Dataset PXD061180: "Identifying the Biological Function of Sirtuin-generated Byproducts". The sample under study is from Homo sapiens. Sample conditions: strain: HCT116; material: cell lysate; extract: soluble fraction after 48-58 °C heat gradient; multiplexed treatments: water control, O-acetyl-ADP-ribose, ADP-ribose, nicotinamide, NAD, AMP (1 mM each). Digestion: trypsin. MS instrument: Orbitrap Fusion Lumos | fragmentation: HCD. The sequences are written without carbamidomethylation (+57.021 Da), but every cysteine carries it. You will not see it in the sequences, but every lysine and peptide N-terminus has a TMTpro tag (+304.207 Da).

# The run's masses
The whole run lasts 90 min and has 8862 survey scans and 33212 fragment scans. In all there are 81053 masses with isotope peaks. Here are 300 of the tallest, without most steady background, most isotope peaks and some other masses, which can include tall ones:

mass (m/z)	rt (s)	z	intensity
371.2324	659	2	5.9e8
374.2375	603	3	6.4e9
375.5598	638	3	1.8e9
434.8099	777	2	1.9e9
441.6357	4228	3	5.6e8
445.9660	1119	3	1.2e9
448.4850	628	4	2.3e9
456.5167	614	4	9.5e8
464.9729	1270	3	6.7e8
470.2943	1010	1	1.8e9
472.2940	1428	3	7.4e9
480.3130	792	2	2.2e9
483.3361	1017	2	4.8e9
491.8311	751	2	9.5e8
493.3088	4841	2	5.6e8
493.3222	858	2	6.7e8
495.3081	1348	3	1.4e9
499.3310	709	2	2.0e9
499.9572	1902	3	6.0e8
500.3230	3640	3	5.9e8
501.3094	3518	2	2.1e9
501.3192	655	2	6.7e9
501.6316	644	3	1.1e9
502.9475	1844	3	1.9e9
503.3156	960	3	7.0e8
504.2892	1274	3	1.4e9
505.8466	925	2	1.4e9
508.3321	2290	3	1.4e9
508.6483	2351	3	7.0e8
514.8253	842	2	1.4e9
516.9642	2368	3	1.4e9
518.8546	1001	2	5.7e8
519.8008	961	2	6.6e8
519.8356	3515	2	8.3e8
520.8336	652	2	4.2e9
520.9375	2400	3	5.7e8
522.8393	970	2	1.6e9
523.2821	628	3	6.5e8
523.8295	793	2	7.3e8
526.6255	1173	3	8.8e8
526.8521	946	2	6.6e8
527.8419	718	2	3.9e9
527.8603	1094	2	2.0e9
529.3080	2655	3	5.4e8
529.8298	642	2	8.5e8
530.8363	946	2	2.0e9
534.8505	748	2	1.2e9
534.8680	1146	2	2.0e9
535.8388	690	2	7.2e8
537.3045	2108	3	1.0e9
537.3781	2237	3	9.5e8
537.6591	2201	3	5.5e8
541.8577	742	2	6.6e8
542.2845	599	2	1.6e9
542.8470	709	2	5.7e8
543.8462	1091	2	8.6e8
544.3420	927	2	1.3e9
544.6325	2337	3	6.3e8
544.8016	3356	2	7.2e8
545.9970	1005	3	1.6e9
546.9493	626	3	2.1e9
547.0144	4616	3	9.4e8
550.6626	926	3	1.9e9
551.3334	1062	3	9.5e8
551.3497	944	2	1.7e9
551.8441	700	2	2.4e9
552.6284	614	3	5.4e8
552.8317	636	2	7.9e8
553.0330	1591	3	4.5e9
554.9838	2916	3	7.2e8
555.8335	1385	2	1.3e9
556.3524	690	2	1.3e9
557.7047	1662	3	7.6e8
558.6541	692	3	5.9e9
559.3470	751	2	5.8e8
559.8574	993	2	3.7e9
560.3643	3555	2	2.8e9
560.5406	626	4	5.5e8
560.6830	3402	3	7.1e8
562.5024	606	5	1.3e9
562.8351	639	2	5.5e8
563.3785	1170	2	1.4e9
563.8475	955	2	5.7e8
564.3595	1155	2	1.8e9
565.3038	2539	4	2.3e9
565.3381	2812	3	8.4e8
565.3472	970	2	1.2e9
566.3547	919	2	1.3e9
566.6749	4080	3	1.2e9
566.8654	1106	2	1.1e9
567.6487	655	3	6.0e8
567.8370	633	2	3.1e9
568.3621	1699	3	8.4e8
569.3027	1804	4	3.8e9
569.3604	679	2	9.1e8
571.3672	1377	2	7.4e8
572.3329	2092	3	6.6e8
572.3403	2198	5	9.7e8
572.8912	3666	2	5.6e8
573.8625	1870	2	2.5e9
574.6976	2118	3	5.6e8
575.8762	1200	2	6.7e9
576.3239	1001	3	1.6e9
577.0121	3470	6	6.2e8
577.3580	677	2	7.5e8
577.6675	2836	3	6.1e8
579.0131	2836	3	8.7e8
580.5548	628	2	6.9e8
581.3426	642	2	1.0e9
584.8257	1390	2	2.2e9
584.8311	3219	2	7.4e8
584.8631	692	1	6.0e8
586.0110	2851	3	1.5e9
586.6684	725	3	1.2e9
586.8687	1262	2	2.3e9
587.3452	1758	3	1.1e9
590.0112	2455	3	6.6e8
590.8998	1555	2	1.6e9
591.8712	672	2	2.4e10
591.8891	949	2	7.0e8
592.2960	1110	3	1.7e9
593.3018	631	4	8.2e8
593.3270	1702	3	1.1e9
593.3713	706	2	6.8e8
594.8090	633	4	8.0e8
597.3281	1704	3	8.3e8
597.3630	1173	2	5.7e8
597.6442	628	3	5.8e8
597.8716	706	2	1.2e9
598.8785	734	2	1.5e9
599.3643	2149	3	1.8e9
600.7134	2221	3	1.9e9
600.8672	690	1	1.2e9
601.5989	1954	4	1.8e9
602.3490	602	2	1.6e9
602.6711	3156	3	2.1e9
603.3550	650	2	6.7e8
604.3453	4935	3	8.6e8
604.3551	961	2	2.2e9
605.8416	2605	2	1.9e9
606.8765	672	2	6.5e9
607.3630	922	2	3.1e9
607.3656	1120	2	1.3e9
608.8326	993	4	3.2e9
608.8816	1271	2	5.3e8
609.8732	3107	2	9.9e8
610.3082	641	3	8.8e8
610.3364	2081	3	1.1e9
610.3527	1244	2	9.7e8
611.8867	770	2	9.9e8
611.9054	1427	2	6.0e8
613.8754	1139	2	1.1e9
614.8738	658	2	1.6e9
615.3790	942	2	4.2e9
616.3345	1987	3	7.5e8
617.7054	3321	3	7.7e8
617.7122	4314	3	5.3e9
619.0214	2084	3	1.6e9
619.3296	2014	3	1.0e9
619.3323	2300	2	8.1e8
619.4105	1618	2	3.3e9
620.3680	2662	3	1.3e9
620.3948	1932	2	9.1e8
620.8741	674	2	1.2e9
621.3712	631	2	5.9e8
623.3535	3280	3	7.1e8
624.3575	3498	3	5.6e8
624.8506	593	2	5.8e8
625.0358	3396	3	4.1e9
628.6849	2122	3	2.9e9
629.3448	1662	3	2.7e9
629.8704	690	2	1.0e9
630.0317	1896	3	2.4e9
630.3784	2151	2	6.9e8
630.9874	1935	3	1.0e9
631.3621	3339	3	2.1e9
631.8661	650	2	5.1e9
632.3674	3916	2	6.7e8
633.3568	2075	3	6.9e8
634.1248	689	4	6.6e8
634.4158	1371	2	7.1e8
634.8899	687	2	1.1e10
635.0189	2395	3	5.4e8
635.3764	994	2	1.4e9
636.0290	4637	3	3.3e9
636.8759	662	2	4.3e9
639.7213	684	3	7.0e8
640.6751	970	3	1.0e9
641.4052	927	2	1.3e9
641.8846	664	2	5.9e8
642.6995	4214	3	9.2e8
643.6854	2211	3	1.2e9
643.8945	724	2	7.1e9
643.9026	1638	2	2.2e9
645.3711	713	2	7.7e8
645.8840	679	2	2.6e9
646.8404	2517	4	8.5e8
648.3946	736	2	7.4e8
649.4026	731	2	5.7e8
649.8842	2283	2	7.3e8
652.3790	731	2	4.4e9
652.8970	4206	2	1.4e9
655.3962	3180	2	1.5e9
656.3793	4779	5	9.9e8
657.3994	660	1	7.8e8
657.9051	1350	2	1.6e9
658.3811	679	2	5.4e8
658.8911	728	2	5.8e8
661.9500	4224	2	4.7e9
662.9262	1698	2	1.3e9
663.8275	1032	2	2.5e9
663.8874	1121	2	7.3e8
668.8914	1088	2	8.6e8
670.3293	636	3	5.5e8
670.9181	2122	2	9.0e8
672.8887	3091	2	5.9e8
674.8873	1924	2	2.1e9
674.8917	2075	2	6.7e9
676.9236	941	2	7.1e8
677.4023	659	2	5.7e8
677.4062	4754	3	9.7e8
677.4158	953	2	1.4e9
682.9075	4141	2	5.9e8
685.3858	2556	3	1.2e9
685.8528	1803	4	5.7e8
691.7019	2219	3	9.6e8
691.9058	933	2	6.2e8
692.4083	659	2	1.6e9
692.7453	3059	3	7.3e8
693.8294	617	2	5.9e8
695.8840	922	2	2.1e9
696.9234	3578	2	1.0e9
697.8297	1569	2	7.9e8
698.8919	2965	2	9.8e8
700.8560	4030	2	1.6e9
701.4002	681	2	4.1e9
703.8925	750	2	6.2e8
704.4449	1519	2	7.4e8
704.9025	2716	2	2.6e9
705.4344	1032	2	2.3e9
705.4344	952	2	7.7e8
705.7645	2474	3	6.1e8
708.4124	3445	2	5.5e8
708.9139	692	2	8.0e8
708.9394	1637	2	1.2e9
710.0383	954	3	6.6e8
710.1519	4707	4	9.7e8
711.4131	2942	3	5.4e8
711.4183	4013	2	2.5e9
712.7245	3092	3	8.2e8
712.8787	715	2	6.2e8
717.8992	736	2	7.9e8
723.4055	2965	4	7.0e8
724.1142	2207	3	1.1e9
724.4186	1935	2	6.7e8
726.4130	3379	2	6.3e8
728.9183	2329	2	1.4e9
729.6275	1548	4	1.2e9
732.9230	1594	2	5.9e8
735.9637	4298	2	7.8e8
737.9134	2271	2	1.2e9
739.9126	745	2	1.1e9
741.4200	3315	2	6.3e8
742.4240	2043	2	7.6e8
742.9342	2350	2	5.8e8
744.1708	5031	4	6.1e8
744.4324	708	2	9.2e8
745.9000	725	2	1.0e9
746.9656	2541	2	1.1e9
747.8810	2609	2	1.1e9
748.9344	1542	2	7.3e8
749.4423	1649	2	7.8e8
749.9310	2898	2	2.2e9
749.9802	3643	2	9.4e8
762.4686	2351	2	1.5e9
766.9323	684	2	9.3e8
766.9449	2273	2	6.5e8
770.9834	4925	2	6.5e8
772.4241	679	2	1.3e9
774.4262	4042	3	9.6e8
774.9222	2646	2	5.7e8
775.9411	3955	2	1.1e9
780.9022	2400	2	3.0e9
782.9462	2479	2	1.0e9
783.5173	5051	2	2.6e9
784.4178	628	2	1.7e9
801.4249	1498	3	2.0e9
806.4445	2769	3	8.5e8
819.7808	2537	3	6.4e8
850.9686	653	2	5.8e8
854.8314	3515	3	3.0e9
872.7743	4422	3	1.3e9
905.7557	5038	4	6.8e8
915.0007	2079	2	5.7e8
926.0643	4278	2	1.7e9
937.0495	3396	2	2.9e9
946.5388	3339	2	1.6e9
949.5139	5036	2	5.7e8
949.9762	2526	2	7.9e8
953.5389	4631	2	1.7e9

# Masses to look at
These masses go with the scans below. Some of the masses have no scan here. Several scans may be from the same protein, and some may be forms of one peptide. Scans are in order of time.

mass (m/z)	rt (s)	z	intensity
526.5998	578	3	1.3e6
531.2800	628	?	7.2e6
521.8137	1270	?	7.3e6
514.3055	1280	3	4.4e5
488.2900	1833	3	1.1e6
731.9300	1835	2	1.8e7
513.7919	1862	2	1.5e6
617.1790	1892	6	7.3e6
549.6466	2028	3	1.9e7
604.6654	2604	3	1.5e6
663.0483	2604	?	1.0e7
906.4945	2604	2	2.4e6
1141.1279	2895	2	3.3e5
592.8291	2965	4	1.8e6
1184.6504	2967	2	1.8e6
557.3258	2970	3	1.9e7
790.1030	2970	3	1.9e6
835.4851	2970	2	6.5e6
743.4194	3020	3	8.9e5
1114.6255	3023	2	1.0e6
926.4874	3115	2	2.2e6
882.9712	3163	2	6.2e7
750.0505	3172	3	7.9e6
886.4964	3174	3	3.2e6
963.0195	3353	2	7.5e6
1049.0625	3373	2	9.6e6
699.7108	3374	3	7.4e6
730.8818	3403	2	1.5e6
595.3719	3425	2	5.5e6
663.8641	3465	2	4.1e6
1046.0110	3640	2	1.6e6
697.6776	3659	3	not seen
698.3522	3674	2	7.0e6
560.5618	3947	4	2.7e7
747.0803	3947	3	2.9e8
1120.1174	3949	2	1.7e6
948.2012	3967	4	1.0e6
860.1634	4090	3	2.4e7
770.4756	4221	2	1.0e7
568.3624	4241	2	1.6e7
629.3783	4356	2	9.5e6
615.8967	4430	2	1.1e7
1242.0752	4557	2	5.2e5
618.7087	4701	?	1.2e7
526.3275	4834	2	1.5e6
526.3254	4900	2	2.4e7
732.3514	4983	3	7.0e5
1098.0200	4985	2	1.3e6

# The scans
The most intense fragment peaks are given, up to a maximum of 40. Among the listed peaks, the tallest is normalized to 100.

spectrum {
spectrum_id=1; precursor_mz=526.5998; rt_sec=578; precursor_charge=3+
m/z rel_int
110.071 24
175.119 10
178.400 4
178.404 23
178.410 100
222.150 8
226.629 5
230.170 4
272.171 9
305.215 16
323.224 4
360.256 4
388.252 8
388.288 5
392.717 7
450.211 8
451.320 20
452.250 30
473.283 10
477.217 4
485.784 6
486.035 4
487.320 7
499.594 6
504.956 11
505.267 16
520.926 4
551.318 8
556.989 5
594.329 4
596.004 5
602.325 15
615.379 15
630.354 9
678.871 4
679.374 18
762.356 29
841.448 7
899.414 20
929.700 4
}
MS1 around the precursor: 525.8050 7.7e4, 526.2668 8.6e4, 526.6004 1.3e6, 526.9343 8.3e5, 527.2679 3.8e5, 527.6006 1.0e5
Peptide call: M(+15.99)VQHCEALNR
Match confidence: confident
Fragment ions:
175.119	y1
473.283	y4
602.325	y5
762.356	y6
899.414	y7
450.211	y7 2+
452.250	b1
551.318	b2
679.374	b3
487.320	b2-CH4SO
615.379	b3-CH4SO
505.267	prec-CH4SO 3+
520.926	prec-NH3 3+
110.071	imm H
305.215	intact tag

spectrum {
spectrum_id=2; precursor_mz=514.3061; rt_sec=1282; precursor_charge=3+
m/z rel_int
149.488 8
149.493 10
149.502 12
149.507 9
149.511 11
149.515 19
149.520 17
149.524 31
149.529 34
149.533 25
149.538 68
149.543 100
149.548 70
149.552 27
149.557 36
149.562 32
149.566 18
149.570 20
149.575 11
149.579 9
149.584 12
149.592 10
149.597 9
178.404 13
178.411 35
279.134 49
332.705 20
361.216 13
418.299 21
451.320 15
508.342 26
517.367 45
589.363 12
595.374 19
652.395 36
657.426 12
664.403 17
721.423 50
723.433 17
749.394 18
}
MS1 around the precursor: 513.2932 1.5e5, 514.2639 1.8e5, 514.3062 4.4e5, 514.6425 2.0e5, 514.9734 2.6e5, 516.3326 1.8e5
Peptide call: LVM(+15.99)GPAGSGK
Match confidence: confident
Fragment ions:
451.320	y1
508.342	y2
595.374	y3
652.395	y4
723.433	y5
418.299	b1
517.367	b2
664.403	b3
721.423	b4
657.426	b4-CH4SO

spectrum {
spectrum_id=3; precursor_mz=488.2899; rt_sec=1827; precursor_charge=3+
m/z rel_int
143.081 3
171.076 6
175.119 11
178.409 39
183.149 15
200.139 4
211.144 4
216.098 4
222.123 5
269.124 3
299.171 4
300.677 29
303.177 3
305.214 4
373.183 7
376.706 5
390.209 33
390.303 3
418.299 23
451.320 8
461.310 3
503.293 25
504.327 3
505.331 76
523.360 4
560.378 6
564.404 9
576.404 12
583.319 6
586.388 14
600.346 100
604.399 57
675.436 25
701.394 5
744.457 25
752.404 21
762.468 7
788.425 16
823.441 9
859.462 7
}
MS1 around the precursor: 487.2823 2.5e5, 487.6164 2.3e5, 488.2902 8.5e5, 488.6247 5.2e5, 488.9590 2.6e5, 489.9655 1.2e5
Peptide call: LSVASTPISQR
Match confidence: confident
Fragment ions:
175.119	y1
303.177	y2
390.209	y3
503.293	y4
600.346	y5
300.677	y5 2+
701.394	y6
788.425	y7
859.462	y8
418.299	b1
505.331	b2
604.399	b3
675.436	b4
762.468	b5
373.183	y3-NH3
583.319	y5-NH3
586.388	b3-H2O
744.457	b5-H2O
390.303	a1
576.404	a3
183.149	int PI-CO
211.144	int PI
216.098	int SQ
305.214	intact tag

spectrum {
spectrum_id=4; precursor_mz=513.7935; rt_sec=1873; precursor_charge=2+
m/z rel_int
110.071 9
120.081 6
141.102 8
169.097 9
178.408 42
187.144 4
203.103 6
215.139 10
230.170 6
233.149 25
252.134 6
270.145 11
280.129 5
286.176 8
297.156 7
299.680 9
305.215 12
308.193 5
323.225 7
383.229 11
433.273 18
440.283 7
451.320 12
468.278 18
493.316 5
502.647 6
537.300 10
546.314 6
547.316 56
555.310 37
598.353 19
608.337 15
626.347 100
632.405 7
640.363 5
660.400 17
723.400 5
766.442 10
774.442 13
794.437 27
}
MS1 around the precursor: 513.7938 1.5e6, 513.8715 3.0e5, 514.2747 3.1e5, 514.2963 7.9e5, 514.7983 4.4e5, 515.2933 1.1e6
Peptide call: YSAPATL
Match confidence: confident
Fragment ions:
233.149	y2
468.278	b1
555.310	b2
626.347	b3
723.400	b4
794.437	b5
215.139	y2-H2O
286.176	y3-H2O
383.229	y4-H2O
537.300	b2-H2O
608.337	b3-H2O
440.283	a1
598.353	a3
766.442	a5
141.102	int AP-CO
169.097	int AP
252.134	int PAT-H2O
270.145	int PAT
305.215	intact tag

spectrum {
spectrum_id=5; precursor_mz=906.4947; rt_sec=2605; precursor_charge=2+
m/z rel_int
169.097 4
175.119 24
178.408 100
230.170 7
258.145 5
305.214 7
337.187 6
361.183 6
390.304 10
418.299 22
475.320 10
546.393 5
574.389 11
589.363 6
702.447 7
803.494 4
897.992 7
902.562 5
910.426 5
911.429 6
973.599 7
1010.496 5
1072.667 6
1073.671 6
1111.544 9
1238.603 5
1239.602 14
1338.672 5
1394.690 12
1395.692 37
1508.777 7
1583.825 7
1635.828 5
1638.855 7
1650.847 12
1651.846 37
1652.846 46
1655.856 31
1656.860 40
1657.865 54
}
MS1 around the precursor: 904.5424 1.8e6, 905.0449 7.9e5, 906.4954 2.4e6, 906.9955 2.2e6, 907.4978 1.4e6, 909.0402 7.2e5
Peptide call: LGVQTVAVYSEADR
Match confidence: confident
Fragment ions:
175.119	y1
361.183	y3
910.426	y8
1238.603	y11
1394.690	y13
418.299	b1
475.320	b2
574.389	b3
702.447	b4
803.494	b5
902.562	b6
973.599	b7
1072.667	b8
390.304	a1
546.393	a3
305.214	intact tag
1073.671	b8 isotope

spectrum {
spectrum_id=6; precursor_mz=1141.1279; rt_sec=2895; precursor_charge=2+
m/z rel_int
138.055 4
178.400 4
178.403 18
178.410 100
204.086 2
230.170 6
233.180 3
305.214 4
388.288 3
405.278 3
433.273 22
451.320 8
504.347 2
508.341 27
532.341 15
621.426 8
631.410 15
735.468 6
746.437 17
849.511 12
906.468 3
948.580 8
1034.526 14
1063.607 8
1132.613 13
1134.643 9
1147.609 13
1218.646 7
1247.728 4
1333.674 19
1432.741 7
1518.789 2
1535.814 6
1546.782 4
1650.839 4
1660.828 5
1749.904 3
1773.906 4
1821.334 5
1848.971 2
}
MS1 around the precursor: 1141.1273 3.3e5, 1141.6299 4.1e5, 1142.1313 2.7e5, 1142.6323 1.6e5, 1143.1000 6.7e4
Peptide call: QVVDCQLADVNNIGK
Match confidence: confident
Fragment ions:
451.320	y1
508.341	y2
621.426	y3
735.468	y4
849.511	y5
948.580	y6
1063.607	y7
1134.643	y8
1247.728	y9
1535.814	y11
1650.839	y12
1749.904	y13
1848.971	y14
433.273	b1
532.341	b2
631.410	b3
746.437	b4
906.468	b5
1034.526	b6
1147.609	b7
1218.646	b8
1333.674	b9
1432.741	b10
1546.782	b11
1660.828	b12
1773.906	b13
1518.789	y11-NH3
405.278	a1
504.347	a2
1132.613	prec-NH3 2+
305.214	intact tag

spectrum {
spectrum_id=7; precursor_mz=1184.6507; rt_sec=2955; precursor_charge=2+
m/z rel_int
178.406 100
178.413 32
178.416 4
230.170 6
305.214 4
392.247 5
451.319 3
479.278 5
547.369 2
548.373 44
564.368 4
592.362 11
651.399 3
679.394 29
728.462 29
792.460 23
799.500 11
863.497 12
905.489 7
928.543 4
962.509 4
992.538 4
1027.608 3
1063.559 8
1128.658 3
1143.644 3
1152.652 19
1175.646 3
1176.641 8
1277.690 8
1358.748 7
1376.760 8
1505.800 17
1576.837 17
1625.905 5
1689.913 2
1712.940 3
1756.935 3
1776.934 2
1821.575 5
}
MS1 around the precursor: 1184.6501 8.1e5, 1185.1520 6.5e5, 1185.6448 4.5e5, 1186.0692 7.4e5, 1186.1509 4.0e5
Peptide call: SSLSPEGTLTVEAPM(+15.99)PK
Match confidence: probable
Fragment ions:
451.319	y1
548.373	y2
792.460	y4
863.497	y5
992.538	y6
1689.913	y13
1776.934	y14
392.247	b1
479.278	b2
592.362	b3
679.394	b4
905.489	b6
962.509	b7
1063.559	b8
1176.641	b9
1277.690	b10
1376.760	b11
1505.800	b12
1576.837	b13
728.462	y4-CH4SO
799.500	y5-CH4SO
928.543	y6-CH4SO
1027.608	y7-CH4SO
1128.658	y8-CH4SO
1625.905	y13-CH4SO
1712.940	y14-CH4SO
1358.748	b11-H2O
1756.935	b15-CH4SO
564.368	a3
651.399	a4
1152.652	prec-CH4SO 2+
1175.646	prec-H2O 2+
305.214	intact tag

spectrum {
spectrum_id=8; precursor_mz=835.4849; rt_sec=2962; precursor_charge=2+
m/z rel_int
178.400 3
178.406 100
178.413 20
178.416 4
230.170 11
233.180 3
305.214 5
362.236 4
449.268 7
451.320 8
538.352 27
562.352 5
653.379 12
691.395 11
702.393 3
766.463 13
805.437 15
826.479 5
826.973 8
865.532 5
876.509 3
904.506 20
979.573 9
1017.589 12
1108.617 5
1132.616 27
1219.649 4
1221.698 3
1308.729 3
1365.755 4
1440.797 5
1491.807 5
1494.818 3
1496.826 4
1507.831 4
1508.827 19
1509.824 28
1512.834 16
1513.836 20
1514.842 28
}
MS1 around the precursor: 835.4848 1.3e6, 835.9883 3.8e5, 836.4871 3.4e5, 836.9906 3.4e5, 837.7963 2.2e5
Peptide call: GSLENVLDSK
Match confidence: confident
Fragment ions:
451.320	y1
538.352	y2
653.379	y3
766.463	y4
865.532	y5
979.573	y6
1108.617	y7
1221.698	y8
1308.729	y9
362.236	b1
449.268	b2
562.352	b3
691.395	b4
805.437	b5
904.506	b6
1017.589	b7
1132.616	b8
1219.649	b9
876.509	a6
826.479	prec-H2O 2+
826.973	prec-NH3 2+
305.214	intact tag

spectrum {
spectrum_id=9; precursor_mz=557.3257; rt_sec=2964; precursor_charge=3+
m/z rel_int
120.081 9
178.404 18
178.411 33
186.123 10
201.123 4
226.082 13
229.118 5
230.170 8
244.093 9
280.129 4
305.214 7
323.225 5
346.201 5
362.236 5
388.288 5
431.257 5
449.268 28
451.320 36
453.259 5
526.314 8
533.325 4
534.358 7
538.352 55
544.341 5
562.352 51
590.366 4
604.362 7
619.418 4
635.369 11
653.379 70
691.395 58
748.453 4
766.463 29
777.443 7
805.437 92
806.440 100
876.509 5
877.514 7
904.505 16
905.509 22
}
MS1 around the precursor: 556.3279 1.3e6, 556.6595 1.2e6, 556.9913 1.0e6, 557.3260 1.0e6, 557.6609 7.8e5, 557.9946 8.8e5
The same neutral mass as scan 8, in a different charge state and at about the same time. Recurring here: scan 8's b3, b4, b5, b6, y1, y2, y3 and y4.
Peptide call: GSLENVLDSK
Match confidence: confident
Fragment ions:
451.320	y1
538.352	y2
653.379	y3
766.463	y4
362.236	b1
449.268	b2
562.352	b3
691.395	b4
805.437	b5
904.505	b6
635.369	y3-H2O
748.453	y4-H2O
431.257	b2-H2O
544.341	b3-H2O
534.358	a3
777.443	a5
876.509	a6
201.123	int SL
226.082	int EN-H2O
229.118	int LD
244.093	int EN
305.214	intact tag

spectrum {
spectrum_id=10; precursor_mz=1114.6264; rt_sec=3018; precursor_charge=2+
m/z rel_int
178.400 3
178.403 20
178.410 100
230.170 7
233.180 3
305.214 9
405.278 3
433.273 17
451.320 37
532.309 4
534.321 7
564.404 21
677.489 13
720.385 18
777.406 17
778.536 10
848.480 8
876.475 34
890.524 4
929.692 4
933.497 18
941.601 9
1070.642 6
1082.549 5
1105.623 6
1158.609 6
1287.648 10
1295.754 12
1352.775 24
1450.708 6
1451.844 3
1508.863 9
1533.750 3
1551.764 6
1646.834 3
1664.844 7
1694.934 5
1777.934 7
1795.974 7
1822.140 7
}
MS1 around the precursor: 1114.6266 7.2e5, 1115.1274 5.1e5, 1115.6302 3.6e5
Peptide call: QTGEGVGPQEYTLLK
Match confidence: confident
Fragment ions:
451.320	y1
564.404	y2
677.489	y3
778.536	y4
941.601	y5
1070.642	y6
1295.754	y8
1352.775	y9
1451.844	y10
1508.863	y11
1694.934	y13
1795.974	y14
433.273	b1
534.321	b2
720.385	b4
777.406	b5
876.475	b6
933.497	b7
1158.609	b9
1287.648	b10
1450.708	b11
1551.764	b12
1664.844	b13
1777.934	b14
1533.750	b12-H2O
1646.834	b13-H2O
405.278	a1
848.480	a6
1105.623	prec-H2O 2+
305.214	intact tag

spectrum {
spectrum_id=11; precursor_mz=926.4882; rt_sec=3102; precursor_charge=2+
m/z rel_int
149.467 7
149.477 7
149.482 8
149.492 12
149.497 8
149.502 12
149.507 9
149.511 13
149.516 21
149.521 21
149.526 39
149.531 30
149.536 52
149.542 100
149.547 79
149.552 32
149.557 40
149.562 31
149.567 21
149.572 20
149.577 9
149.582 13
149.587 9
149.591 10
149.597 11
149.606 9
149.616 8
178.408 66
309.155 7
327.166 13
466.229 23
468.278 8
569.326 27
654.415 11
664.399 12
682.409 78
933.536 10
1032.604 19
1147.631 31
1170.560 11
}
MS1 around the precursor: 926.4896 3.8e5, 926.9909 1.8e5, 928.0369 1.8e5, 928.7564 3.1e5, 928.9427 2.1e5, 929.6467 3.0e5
Peptide call: YTLPPGVDPTQVSSS
Match confidence: likely
Fragment ions:
1170.560	y12
468.278	b1
569.326	b2
682.409	b3
933.536	b6
1032.604	b7
1147.631	b8
664.399	b3-H2O
654.415	a3
309.155	int PTQ-H2O
327.166	int PTQ
466.229	int PPGVD

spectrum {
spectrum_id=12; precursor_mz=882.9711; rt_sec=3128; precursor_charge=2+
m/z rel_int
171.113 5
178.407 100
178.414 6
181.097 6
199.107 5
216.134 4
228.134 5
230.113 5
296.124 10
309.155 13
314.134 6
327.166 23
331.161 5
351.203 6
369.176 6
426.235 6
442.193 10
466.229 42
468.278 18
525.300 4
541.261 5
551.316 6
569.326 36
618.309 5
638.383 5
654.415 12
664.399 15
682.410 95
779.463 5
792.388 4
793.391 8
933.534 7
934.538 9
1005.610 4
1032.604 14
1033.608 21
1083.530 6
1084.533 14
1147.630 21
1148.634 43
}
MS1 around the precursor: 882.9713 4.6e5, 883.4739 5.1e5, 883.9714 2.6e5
Peptide call: YTLPPGVDPTQVSS
Match confidence: confident
Fragment ions:
618.309	y6
1083.530	y11
468.278	b1
569.326	b2
682.410	b3
779.463	b4
933.534	b6
1032.604	b7
1147.630	b8
551.316	b2-H2O
664.399	b3-H2O
654.415	a3
296.124	int DPT-H2O
309.155	int PTQ-H2O
314.134	int DPT
327.166	int PTQ
351.203	int PPGV
369.176	int PGVD
426.235	int PTQV
442.193	int DPTQ
466.229	int PPGVD

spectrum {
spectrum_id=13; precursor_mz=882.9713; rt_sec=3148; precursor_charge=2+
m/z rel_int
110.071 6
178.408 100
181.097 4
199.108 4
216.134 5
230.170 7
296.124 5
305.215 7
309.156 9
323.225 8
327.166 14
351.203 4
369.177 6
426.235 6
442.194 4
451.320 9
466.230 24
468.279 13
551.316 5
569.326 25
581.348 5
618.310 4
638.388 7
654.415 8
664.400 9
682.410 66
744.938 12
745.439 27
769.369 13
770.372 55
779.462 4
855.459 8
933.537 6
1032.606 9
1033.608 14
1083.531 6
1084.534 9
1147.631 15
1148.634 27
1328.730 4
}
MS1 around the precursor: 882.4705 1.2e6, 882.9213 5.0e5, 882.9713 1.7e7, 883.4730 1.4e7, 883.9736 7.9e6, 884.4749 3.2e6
The same precursor as scan 12 and at about the same time. The peaks in common include that scan's b2, b3, b4, b6, b7, b8, y6 and y11.
Peptide call: YTLPPGVDPTQVSS
Match confidence: confident
Fragment ions:
618.310	y6
1083.531	y11
468.279	b1
569.326	b2
682.410	b3
779.462	b4
933.537	b6
1032.606	b7
1147.631	b8
551.316	b2-H2O
664.400	b3-H2O
654.415	a3
309.156	int PTQ-H2O
327.166	int PTQ
351.203	int PPGV
369.177	int PGVD
426.235	int PTQV
442.194	int DPTQ
466.230	int PPGVD
305.215	intact tag

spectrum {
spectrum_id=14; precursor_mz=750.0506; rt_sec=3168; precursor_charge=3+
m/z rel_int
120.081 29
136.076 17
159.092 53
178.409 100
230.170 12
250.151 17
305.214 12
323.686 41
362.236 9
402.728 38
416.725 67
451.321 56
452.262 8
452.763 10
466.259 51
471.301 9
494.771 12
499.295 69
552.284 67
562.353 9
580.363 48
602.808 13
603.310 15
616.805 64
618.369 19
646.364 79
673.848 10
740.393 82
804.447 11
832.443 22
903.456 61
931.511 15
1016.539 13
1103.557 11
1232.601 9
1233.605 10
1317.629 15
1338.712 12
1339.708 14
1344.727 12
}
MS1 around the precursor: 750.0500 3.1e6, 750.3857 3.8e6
Peptide call: GHFWVGDELYCEK
Match confidence: confident
Fragment ions:
451.321	y1
580.363	y2
740.393	y3
903.456	y4
1016.539	y5
1317.629	y8
362.236	b1
499.295	b2
250.151	b2 2+
646.364	b3
323.686	b3 2+
832.443	b4
416.725	b4 2+
931.511	b5
466.259	b5 2+
494.771	b6 2+
1103.557	b7
552.284	b7 2+
1232.601	b8
616.805	b8 2+
562.353	y2-H2O
471.301	a2
618.369	a3
804.447	a4
120.081	imm F
136.076	imm Y
159.092	imm W
305.214	intact tag
1233.605	b8 isotope

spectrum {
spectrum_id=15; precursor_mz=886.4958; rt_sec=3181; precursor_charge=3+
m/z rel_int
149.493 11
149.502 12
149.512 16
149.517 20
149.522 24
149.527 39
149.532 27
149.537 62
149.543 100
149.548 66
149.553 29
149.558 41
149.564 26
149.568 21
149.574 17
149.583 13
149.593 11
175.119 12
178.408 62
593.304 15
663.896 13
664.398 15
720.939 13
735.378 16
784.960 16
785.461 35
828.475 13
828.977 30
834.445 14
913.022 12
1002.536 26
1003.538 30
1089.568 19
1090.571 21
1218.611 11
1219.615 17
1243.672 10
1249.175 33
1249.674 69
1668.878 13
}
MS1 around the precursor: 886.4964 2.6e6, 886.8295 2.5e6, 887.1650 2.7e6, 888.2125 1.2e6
Peptide call: GYVRPLPPAAIESPAVAAPAYSR
Match confidence: probable
Fragment ions:
175.119	y1
593.304	y5
735.378	y7
834.445	y8
1002.536	y10
1089.568	y11
1218.611	y12
663.896	b10 2+
784.960	b12 2+
828.475	b13 2+
664.398	b10 2+ isotope
1003.538	y10 isotope
1090.571	y11 isotope

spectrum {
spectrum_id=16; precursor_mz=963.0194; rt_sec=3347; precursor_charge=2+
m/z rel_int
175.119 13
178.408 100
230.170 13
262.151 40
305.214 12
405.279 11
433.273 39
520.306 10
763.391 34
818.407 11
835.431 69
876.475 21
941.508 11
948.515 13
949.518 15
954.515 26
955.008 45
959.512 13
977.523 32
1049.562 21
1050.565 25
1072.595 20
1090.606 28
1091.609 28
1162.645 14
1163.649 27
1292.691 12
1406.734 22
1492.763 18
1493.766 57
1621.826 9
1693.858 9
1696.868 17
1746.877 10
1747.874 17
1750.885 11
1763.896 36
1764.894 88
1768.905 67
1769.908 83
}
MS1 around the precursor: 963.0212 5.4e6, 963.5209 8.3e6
Peptide call: QSNEITIPVTFESR
Match confidence: confident
Fragment ions:
175.119	y1
262.151	y2
835.431	y7
948.515	y8
1049.562	y9
1162.645	y10
1492.763	y13
433.273	b1
520.306	b2
763.391	b4
876.475	b5
977.523	b6
1090.606	b7
818.407	y7-NH3
959.512	b6-H2O
1072.595	b7-H2O
405.279	a1
305.214	intact tag
949.518	y8 isotope
1050.565	y9 isotope
1091.609	b7 isotope

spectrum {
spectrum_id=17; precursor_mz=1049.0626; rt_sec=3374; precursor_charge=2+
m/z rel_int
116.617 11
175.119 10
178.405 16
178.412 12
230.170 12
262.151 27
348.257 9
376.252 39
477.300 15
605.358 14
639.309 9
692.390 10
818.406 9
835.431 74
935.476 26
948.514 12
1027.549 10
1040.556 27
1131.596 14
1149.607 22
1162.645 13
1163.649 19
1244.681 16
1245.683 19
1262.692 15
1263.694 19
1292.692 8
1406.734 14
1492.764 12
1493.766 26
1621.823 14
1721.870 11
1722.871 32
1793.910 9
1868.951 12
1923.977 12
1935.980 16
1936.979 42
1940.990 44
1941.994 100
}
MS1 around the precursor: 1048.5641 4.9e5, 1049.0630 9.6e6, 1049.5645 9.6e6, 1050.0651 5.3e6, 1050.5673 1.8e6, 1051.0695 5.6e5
Relative to scan 16, this peptide measures about 172.09 Da heavier. Shared peaks include that scan's y1, y2, y7, y8, y10 and y13. Shifted by that mass: scan 16's b1 to 605.358 (b3 here), b2 to 692.390 (b4 here), b4 to 935.476 (b6 here), b6 to 1149.607 (b8 here), b7 to 1262.692 (b9 here).
Peptide call: ATQSNEITIPVTFESR
Match confidence: confident
Fragment ions:
175.119	y1
262.151	y2
639.309	y5
835.431	y7
948.514	y8
1162.645	y10
1492.764	y13
1721.870	y15
376.252	b1
477.300	b2
605.358	b3
692.390	b4
935.476	b6
1149.607	b8
1262.692	b9
818.406	y7-NH3
1131.596	b8-H2O
1244.681	b9-H2O
348.257	a1
1040.556	prec-NH3 2+
1245.683	b9-H2O isotope
1263.694	b9 isotope

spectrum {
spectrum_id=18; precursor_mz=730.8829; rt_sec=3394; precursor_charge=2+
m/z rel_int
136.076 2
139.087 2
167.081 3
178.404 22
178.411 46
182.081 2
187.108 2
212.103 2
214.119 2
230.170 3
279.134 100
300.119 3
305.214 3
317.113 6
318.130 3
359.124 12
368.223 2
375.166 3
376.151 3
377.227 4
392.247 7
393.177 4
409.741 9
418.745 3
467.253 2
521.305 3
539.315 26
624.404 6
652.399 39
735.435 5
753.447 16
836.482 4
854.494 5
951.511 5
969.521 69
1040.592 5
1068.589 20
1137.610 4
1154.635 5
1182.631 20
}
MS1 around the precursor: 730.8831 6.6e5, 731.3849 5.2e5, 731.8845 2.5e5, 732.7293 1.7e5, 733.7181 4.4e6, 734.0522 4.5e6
Peptide call: SFITTDVNPY
Match confidence: confident
Fragment ions:
182.081	y1
279.134	y2
393.177	y3
392.247	b1
539.315	b2
652.399	b3
753.447	b4
854.494	b5
969.521	b6
1068.589	b7
1182.631	b8
375.166	y3-H2O
376.151	y3-NH3
521.305	b2-H2O
735.435	b4-H2O
836.482	b5-H2O
951.511	b6-H2O
624.404	a3
1040.592	a7
1154.635	a8
212.103	int NP
214.119	int VN
300.119	int TTD-H2O
318.130	int TTD
136.076	imm Y
305.214	intact tag

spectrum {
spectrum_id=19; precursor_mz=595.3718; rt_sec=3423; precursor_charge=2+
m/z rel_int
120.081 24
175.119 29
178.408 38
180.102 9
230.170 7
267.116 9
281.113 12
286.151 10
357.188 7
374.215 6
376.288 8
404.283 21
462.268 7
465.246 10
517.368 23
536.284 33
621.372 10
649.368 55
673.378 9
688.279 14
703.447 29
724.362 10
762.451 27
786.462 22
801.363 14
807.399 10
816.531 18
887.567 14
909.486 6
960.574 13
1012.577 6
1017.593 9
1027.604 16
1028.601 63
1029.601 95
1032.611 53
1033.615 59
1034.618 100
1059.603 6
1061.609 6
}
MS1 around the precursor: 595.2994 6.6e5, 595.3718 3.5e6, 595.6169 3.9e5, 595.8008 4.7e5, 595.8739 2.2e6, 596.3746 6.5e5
Peptide call: VLWLAQR
Match confidence: confident
Fragment ions:
175.119	y1
374.215	y3
673.378	y5
786.462	y6
404.283	b1
517.368	b2
703.447	b3
816.531	b4
887.567	b5
286.151	y2-NH3
357.188	y3-NH3
376.288	a1

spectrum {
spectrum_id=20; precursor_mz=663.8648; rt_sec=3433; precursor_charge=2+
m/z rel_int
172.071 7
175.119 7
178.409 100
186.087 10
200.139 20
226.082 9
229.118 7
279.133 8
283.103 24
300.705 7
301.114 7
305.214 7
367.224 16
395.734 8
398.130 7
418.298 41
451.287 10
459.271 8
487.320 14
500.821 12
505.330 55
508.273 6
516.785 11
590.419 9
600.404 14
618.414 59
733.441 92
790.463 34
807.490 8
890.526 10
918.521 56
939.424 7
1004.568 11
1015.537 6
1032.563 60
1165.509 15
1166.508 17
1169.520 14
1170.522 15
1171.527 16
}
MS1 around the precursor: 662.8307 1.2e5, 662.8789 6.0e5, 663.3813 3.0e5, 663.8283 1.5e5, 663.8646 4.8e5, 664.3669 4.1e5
Peptide call: LSLDGQNIY
Match confidence: confident
Fragment ions:
418.298	b1
505.330	b2
618.414	b3
733.441	b4
790.463	b5
918.521	b6
1032.563	b7
487.320	b2-H2O
600.404	b3-H2O
1015.537	b7-NH3
590.419	a3
890.526	a6
1004.568	a7
186.087	int GQ
229.118	int LD
301.114	int DGQ
305.214	intact tag

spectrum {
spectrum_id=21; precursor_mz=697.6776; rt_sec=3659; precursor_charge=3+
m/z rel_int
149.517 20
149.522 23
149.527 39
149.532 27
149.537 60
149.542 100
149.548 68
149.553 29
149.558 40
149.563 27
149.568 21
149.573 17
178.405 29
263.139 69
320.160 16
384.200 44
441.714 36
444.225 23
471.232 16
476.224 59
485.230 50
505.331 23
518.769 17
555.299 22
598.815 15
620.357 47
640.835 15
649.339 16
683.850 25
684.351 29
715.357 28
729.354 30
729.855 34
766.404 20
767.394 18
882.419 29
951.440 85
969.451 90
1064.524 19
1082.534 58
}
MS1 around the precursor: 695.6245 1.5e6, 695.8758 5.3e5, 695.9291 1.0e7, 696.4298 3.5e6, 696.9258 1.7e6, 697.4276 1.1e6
Peptide call: RGSDELFSTCVTNGPF
Match confidence: probable
Fragment ions:
263.139	y2
320.160	y3
555.299	b7 2+
598.815	b8 2+
649.339	b9 2+
729.354	b10 2+
729.855	b10 2+ isotope

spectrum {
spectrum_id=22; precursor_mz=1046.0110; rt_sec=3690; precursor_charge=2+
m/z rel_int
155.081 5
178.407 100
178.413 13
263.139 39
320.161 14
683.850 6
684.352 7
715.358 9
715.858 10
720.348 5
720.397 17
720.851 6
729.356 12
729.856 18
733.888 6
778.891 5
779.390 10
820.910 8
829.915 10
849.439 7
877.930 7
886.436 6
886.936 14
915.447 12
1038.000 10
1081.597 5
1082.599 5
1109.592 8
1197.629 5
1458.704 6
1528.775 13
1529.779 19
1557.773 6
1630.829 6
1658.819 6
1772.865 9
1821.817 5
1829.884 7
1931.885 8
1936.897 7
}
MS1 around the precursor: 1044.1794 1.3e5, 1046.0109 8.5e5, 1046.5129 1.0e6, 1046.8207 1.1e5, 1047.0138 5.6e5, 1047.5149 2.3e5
The same neutral mass as scan 21, in a different charge state. Shared peaks include scan 21's b10 2+, y2 and y3.
Peptide call: RGSDELFSTCVTNGPF
Match confidence: probable
Fragment ions:
263.139	y2
320.161	y3
720.397	b4
849.439	b5
1109.592	b7
729.356	b10 2+
778.891	b11 2+
886.436	b13 2+
720.348	b10-H2O 2+
877.930	b13-NH3 2+
1081.597	a7
720.851	b10-H2O 2+ isotope
729.856	b10 2+ isotope
1082.599	a7 isotope

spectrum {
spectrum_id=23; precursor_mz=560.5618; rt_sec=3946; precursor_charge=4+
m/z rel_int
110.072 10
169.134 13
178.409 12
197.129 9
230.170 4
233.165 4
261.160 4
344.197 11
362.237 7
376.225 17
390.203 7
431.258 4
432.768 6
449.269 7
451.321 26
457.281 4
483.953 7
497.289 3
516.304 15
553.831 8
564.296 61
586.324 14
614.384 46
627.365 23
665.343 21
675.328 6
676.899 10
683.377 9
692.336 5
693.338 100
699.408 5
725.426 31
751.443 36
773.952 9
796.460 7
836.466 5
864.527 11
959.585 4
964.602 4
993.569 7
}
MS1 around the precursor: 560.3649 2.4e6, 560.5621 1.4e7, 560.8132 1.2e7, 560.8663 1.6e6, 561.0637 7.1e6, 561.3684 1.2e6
Peptide call: GSDEPPVFLEIHYK
Match confidence: confident
Fragment ions:
451.321	y1
614.384	y2
751.443	y3
376.225	y3 2+
864.527	y4
432.768	y4 2+
993.569	y5
497.289	y5 2+
553.831	y6 2+
627.365	y7 2+
676.899	y8 2+
725.426	y9 2+
483.953	y9 3+
773.952	y10 2+
516.304	y10 3+
362.237	b1
449.269	b2
564.296	b3
693.338	b4
431.258	b2-H2O
675.328	b4-H2O
665.343	a4
169.134	int PV-CO
197.129	int PV
233.165	int FL-CO
261.160	int FL
344.197	int PVF
390.203	int FLE
457.281	int PVFL
586.324	int PVFLE
683.377	int PPVFLE
699.408	int PVFLEI
110.072	imm H

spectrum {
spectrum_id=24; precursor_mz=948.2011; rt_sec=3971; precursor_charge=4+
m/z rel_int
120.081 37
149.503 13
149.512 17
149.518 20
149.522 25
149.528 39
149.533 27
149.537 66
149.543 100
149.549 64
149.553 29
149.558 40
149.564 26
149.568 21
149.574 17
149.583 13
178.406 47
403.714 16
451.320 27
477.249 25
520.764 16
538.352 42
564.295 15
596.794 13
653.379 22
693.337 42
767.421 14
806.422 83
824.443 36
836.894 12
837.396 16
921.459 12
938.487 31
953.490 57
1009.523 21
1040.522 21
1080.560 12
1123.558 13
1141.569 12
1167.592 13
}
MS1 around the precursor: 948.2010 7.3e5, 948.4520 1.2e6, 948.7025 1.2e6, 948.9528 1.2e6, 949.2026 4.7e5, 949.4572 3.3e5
Peptide call: GSDELFSTCVTNGPFIM(+15.99)SSNSASAANGNDSK
Match confidence: confident
Fragment ions:
451.320	y1
538.352	y2
653.379	y3
767.421	y4
824.443	y5
938.487	y6
1009.523	y7
1080.560	y8
1167.592	y9
564.295	b3
693.337	b4
806.422	b5
953.490	b6
1040.522	b7
1141.569	b8
921.459	y6-NH3
1123.558	b8-H2O
120.081	imm F

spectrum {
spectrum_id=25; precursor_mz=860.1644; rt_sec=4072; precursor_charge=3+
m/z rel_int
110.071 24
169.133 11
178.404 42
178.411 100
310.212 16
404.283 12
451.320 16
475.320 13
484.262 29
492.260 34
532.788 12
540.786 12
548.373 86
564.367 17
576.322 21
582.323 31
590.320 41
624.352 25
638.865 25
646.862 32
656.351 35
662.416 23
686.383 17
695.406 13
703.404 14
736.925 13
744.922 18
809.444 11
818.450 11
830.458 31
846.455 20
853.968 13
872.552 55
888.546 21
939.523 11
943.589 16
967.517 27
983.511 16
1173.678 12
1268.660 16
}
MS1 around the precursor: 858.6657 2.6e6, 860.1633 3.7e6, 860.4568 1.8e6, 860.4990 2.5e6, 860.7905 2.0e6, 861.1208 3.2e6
Peptide call: no peptide assigned

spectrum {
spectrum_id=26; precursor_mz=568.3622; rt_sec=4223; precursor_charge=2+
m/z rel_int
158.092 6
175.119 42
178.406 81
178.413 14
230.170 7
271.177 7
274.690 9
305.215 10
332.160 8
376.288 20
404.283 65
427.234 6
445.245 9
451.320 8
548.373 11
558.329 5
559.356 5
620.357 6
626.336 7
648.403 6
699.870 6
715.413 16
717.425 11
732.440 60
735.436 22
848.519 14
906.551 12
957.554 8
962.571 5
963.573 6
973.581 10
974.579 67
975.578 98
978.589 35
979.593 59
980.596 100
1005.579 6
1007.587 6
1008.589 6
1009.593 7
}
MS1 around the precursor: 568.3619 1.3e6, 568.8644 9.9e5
Peptide call: VPFSLLR
Match confidence: confident
Fragment ions:
175.119	y1
732.440	y6
404.283	b1
648.403	b3
735.436	b4
848.519	b5
158.092	y1-NH3
271.177	y2-NH3
715.413	y6-NH3
717.425	b4-H2O
376.288	a1
559.356	prec-H2O 2+
332.160	int PFS
445.245	int PFSL
558.329	int PFSLL
305.215	intact tag

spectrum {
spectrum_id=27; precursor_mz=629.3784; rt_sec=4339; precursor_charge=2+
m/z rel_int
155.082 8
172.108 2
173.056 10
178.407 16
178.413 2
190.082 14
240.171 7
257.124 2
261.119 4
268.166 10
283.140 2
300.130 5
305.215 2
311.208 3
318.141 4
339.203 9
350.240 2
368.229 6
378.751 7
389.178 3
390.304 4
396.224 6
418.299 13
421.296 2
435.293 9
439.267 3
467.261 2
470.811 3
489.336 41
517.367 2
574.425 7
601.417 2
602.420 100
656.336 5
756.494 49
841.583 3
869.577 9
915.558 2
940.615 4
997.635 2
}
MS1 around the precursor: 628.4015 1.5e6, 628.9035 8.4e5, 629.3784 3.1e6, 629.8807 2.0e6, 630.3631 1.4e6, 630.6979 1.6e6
Peptide call: IAIPGLAGAGN
Match confidence: confident
Fragment ions:
190.082	y2
261.119	y3
318.141	y4
389.178	y5
656.336	y8
418.299	b1
489.336	b2
602.420	b3
756.494	b5
869.577	b6
940.615	b7
997.635	b8
173.056	y2-NH3
300.130	y4-H2O
390.304	a1
574.425	a3
841.583	a6
155.082	int PG
257.124	int AGAG
268.166	int IPG
339.203	int AIPG
396.224	int PGLAG
467.261	int PGLAGA
305.215	intact tag

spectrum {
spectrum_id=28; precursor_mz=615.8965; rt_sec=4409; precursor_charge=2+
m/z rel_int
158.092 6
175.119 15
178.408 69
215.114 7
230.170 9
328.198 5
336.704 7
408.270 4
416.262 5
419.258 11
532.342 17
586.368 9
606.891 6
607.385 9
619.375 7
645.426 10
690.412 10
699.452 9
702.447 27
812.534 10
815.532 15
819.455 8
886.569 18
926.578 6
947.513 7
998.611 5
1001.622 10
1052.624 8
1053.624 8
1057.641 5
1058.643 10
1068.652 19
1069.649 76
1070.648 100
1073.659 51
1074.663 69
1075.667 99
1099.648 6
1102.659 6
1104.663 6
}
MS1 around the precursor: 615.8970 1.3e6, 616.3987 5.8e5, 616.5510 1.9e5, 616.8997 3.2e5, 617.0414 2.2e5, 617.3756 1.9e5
Peptide call: NLLGLALGR
Match confidence: confident
Fragment ions:
175.119	y1
416.262	y4
586.368	y6
699.452	y7
812.534	y8
419.258	b1
532.342	b2
645.426	b3
702.447	b4
815.532	b5
886.569	b6
158.092	y1-NH3
215.114	y2-NH3
328.198	y3-NH3
606.891	prec-H2O 2+
607.385	prec-NH3 2+

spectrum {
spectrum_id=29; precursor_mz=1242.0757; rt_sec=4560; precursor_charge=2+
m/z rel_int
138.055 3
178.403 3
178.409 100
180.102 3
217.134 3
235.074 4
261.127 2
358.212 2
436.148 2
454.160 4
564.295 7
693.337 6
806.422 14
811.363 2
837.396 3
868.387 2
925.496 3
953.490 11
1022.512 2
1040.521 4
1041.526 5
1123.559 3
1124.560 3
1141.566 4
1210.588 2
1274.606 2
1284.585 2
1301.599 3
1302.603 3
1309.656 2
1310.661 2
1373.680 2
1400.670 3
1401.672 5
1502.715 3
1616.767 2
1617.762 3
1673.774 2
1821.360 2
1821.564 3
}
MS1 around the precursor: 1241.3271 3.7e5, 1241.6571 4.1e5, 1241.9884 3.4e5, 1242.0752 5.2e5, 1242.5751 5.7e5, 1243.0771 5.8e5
Against scan 24, this peptide measures about 1306.64 Da lighter. The peaks in common include that scan's b3, b4, b5, b6, b7 and b8.
Peptide call: GSDELFSTCVTNGPFIM(+15.99)SSN
Match confidence: confident
Fragment ions:
454.160	y4
811.363	y7
868.387	y8
564.295	b3
693.337	b4
806.422	b5
953.490	b6
1040.521	b7
1141.566	b8
1301.599	b9
1400.670	b10
436.148	y4-H2O
1022.512	b7-H2O
1123.559	b8-H2O
925.496	a6
358.212	int PFI
1124.560	b8-H2O isotope
1302.603	b9 isotope
1401.672	b10 isotope

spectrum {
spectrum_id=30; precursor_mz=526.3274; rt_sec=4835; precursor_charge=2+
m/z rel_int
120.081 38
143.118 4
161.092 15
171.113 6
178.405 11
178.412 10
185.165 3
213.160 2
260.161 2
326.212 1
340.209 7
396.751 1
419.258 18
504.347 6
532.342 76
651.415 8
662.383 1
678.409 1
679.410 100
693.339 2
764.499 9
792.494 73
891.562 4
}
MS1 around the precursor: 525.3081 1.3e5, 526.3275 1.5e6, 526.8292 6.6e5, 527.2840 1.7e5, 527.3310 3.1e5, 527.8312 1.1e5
Peptide call: NIFLVAA
Match confidence: probable
Not ruled out: NLFLVAA - unlikely
Mass alone cannot separate the I and L versions.
Fragment ions (top candidate):
161.092	y2
260.161	y3
419.258	b1
532.342	b2
679.410	b3
792.494	b4
891.562	b5
662.383	b3-NH3
504.347	a2
651.415	a3
764.499	a4
143.118	int VA-CO
171.113	int VA
185.165	int LV-CO
213.160	int LV
120.081	imm F

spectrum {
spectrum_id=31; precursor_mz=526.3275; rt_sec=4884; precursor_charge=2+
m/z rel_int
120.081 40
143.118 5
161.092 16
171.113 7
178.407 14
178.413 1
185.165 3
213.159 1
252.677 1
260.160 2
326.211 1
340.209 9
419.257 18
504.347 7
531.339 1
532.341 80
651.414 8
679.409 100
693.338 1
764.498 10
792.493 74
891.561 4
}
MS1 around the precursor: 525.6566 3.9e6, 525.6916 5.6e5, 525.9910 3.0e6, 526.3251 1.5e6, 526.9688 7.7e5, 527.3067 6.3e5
Same precursor as scan 30. Recurring here: that scan's b1, b2, b3, b4, b5, y2 and y3.
Peptide call: NIFLVAA
Match confidence: probable
Not ruled out: NLFLVAA - unlikely
Mass alone cannot separate the I and L versions.
Fragment ions (top candidate):
161.092	y2
260.160	y3
419.257	b1
532.341	b2
679.409	b3
792.493	b4
891.561	b5
504.347	a2
651.414	a3
764.498	a4
143.118	int VA-CO
171.113	int VA
185.165	int LV-CO
213.159	int LV
120.081	imm F

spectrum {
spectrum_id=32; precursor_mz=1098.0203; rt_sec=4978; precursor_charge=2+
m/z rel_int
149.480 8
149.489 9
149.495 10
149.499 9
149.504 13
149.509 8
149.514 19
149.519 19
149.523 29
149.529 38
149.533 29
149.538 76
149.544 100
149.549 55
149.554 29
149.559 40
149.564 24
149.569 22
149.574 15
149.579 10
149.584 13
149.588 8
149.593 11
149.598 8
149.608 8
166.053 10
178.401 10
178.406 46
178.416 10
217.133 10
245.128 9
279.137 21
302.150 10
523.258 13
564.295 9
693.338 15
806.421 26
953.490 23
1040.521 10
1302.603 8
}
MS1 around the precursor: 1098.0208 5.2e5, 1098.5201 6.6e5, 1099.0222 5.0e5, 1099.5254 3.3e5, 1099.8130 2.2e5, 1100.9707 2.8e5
Relative to scan 29, this peptide measures about 288.11 Da lighter. Shared peaks include scan 29's b3, b4, b5, b6 and b7. Moved by the same mass: that scan's y4 to 166.053 (y1 here), y7 to 523.258 (y4 here).
Peptide call: GSDELFSTCVTNGPFIM(+15.99)
Match confidence: confident
Fragment ions:
166.053	y1
279.137	y2
523.258	y4
564.295	b3
693.338	b4
806.421	b5
953.490	b6
1040.521	b7

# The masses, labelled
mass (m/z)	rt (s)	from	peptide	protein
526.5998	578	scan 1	M(+15.99)VQHCEALNR	GPN3
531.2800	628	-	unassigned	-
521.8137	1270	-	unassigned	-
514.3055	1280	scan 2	LVM(+15.99)GPAGSGK	GPN3
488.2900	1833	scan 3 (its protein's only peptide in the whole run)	LSVASTPISQR	NUSAP1 (rests on one peptide)
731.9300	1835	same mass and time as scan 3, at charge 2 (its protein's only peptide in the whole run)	LSVASTPISQR	NUSAP1 (rests on one peptide)
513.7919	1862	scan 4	YSAPATL	PDLIM2
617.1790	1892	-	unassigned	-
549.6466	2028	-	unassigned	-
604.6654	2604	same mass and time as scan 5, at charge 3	LGVQTVAVYSEADR	MCCC1
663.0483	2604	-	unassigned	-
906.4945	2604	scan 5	LGVQTVAVYSEADR	MCCC1
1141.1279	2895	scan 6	QVVDCQLADVNNIGK	LAP3
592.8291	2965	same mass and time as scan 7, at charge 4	SSLSPEGTLTVEAPM(+15.99)PK	HSPB1
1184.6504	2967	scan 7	SSLSPEGTLTVEAPM(+15.99)PK	HSPB1
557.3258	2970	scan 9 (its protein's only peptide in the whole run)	GSLENVLDSK	USP8 (rests on one peptide)
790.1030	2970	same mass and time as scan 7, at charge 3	SSLSPEGTLTVEAPM(+15.99)PK	HSPB1
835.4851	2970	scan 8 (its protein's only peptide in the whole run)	GSLENVLDSK	USP8 (rests on one peptide)
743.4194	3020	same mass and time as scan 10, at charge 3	QTGEGVGPQEYTLLK	LARS1
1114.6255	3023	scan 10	QTGEGVGPQEYTLLK	LARS1
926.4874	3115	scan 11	YTLPPGVDPTQVSSS (uncertain)	HSPB1, if the peptide is right
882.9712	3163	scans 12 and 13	YTLPPGVDPTQVSS	HSPB1
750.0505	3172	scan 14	GHFWVGDELYCEK	PDLIM2
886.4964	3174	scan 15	GYVRPLPPAAIESPAVAAPAYSR	HSPB1
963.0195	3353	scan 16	QSNEITIPVTFESR	HSPB1
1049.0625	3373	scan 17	ATQSNEITIPVTFESR	HSPB1
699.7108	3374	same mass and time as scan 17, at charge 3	ATQSNEITIPVTFESR	HSPB1
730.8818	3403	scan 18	SFITTDVNPY	LARS1
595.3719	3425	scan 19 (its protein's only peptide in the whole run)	VLWLAQR	ADGRA3 (rests on one peptide)
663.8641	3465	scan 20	LSLDGQNIY	PTBP1
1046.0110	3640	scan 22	RGSDELFSTCVTNGPF	PTBP1
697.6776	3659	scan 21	RGSDELFSTCVTNGPF	PTBP1
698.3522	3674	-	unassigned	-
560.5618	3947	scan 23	GSDEPPVFLEIHYK	LAP3
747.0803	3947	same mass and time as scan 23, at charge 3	GSDEPPVFLEIHYK	LAP3
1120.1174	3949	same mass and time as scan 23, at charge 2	GSDEPPVFLEIHYK	LAP3
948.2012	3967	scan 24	GSDELFSTCVTNGPFIM(+15.99)SSNSASAANGNDSK	PTBP1
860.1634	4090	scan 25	unassigned	-
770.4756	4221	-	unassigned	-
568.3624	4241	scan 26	VPFSLLR	HSPB1
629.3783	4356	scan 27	IAIPGLAGAGN	PTBP1
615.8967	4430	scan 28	NLLGLALGR	RPP25L
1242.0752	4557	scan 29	GSDELFSTCVTNGPFIM(+15.99)SSN	PTBP1
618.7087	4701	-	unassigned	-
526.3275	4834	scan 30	NIFLVAA	LARS1 (or a close relative)
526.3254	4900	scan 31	NIFLVAA	LARS1 (or a close relative)
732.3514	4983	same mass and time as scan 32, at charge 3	GSDELFSTCVTNGPFIM(+15.99)	PTBP1
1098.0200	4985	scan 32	GSDELFSTCVTNGPFIM(+15.99)	PTBP1

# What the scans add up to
- Scans 1 and 2: 2 peptides of GPN-loop GTPase 3 (GPN3, Q9UHW5). These scans cover residues 7-16 and 23-32 of its 284 residues.
- Scans 4 and 14: 2 peptides of PDZ and LIM domain protein 2 (PDLIM2, Q96JY6). These scans cover residues 324-336 and 342-348 of its 352 residues.
- Scans 6 and 23: 2 peptides of Cytosol aminopeptidase (LAP3, P28838). These scans cover residues 254-267 and 441-455 of its 519 residues.
- Scans 7, 12, 13, 15, 16, 17 and 26: 6 peptides of Heat shock protein beta-1 (HSPB1, P04792). These scans cover residues 6-12, 53-75, 142-171 and 173-188 of its 205 residues. Scan 11 may belong here too.
- Scans 10, 18, 30 and 31: 3 peptides of Leucine--tRNA ligase, cytoplasmic (LARS1, Q9P2J5). These scans cover residues 204-213, 254-268 and 286-292 of its 1176 residues. 1 of the peptides could also come from a close relative.
- Scans 20, 21, 22, 24, 27, 29 and 32: 6 peptides of Polypyrimidine tract-binding protein 1 (PTBP1, P26599). These scans cover residues 14-45, 239-247 and 352-362 of its 557 residues.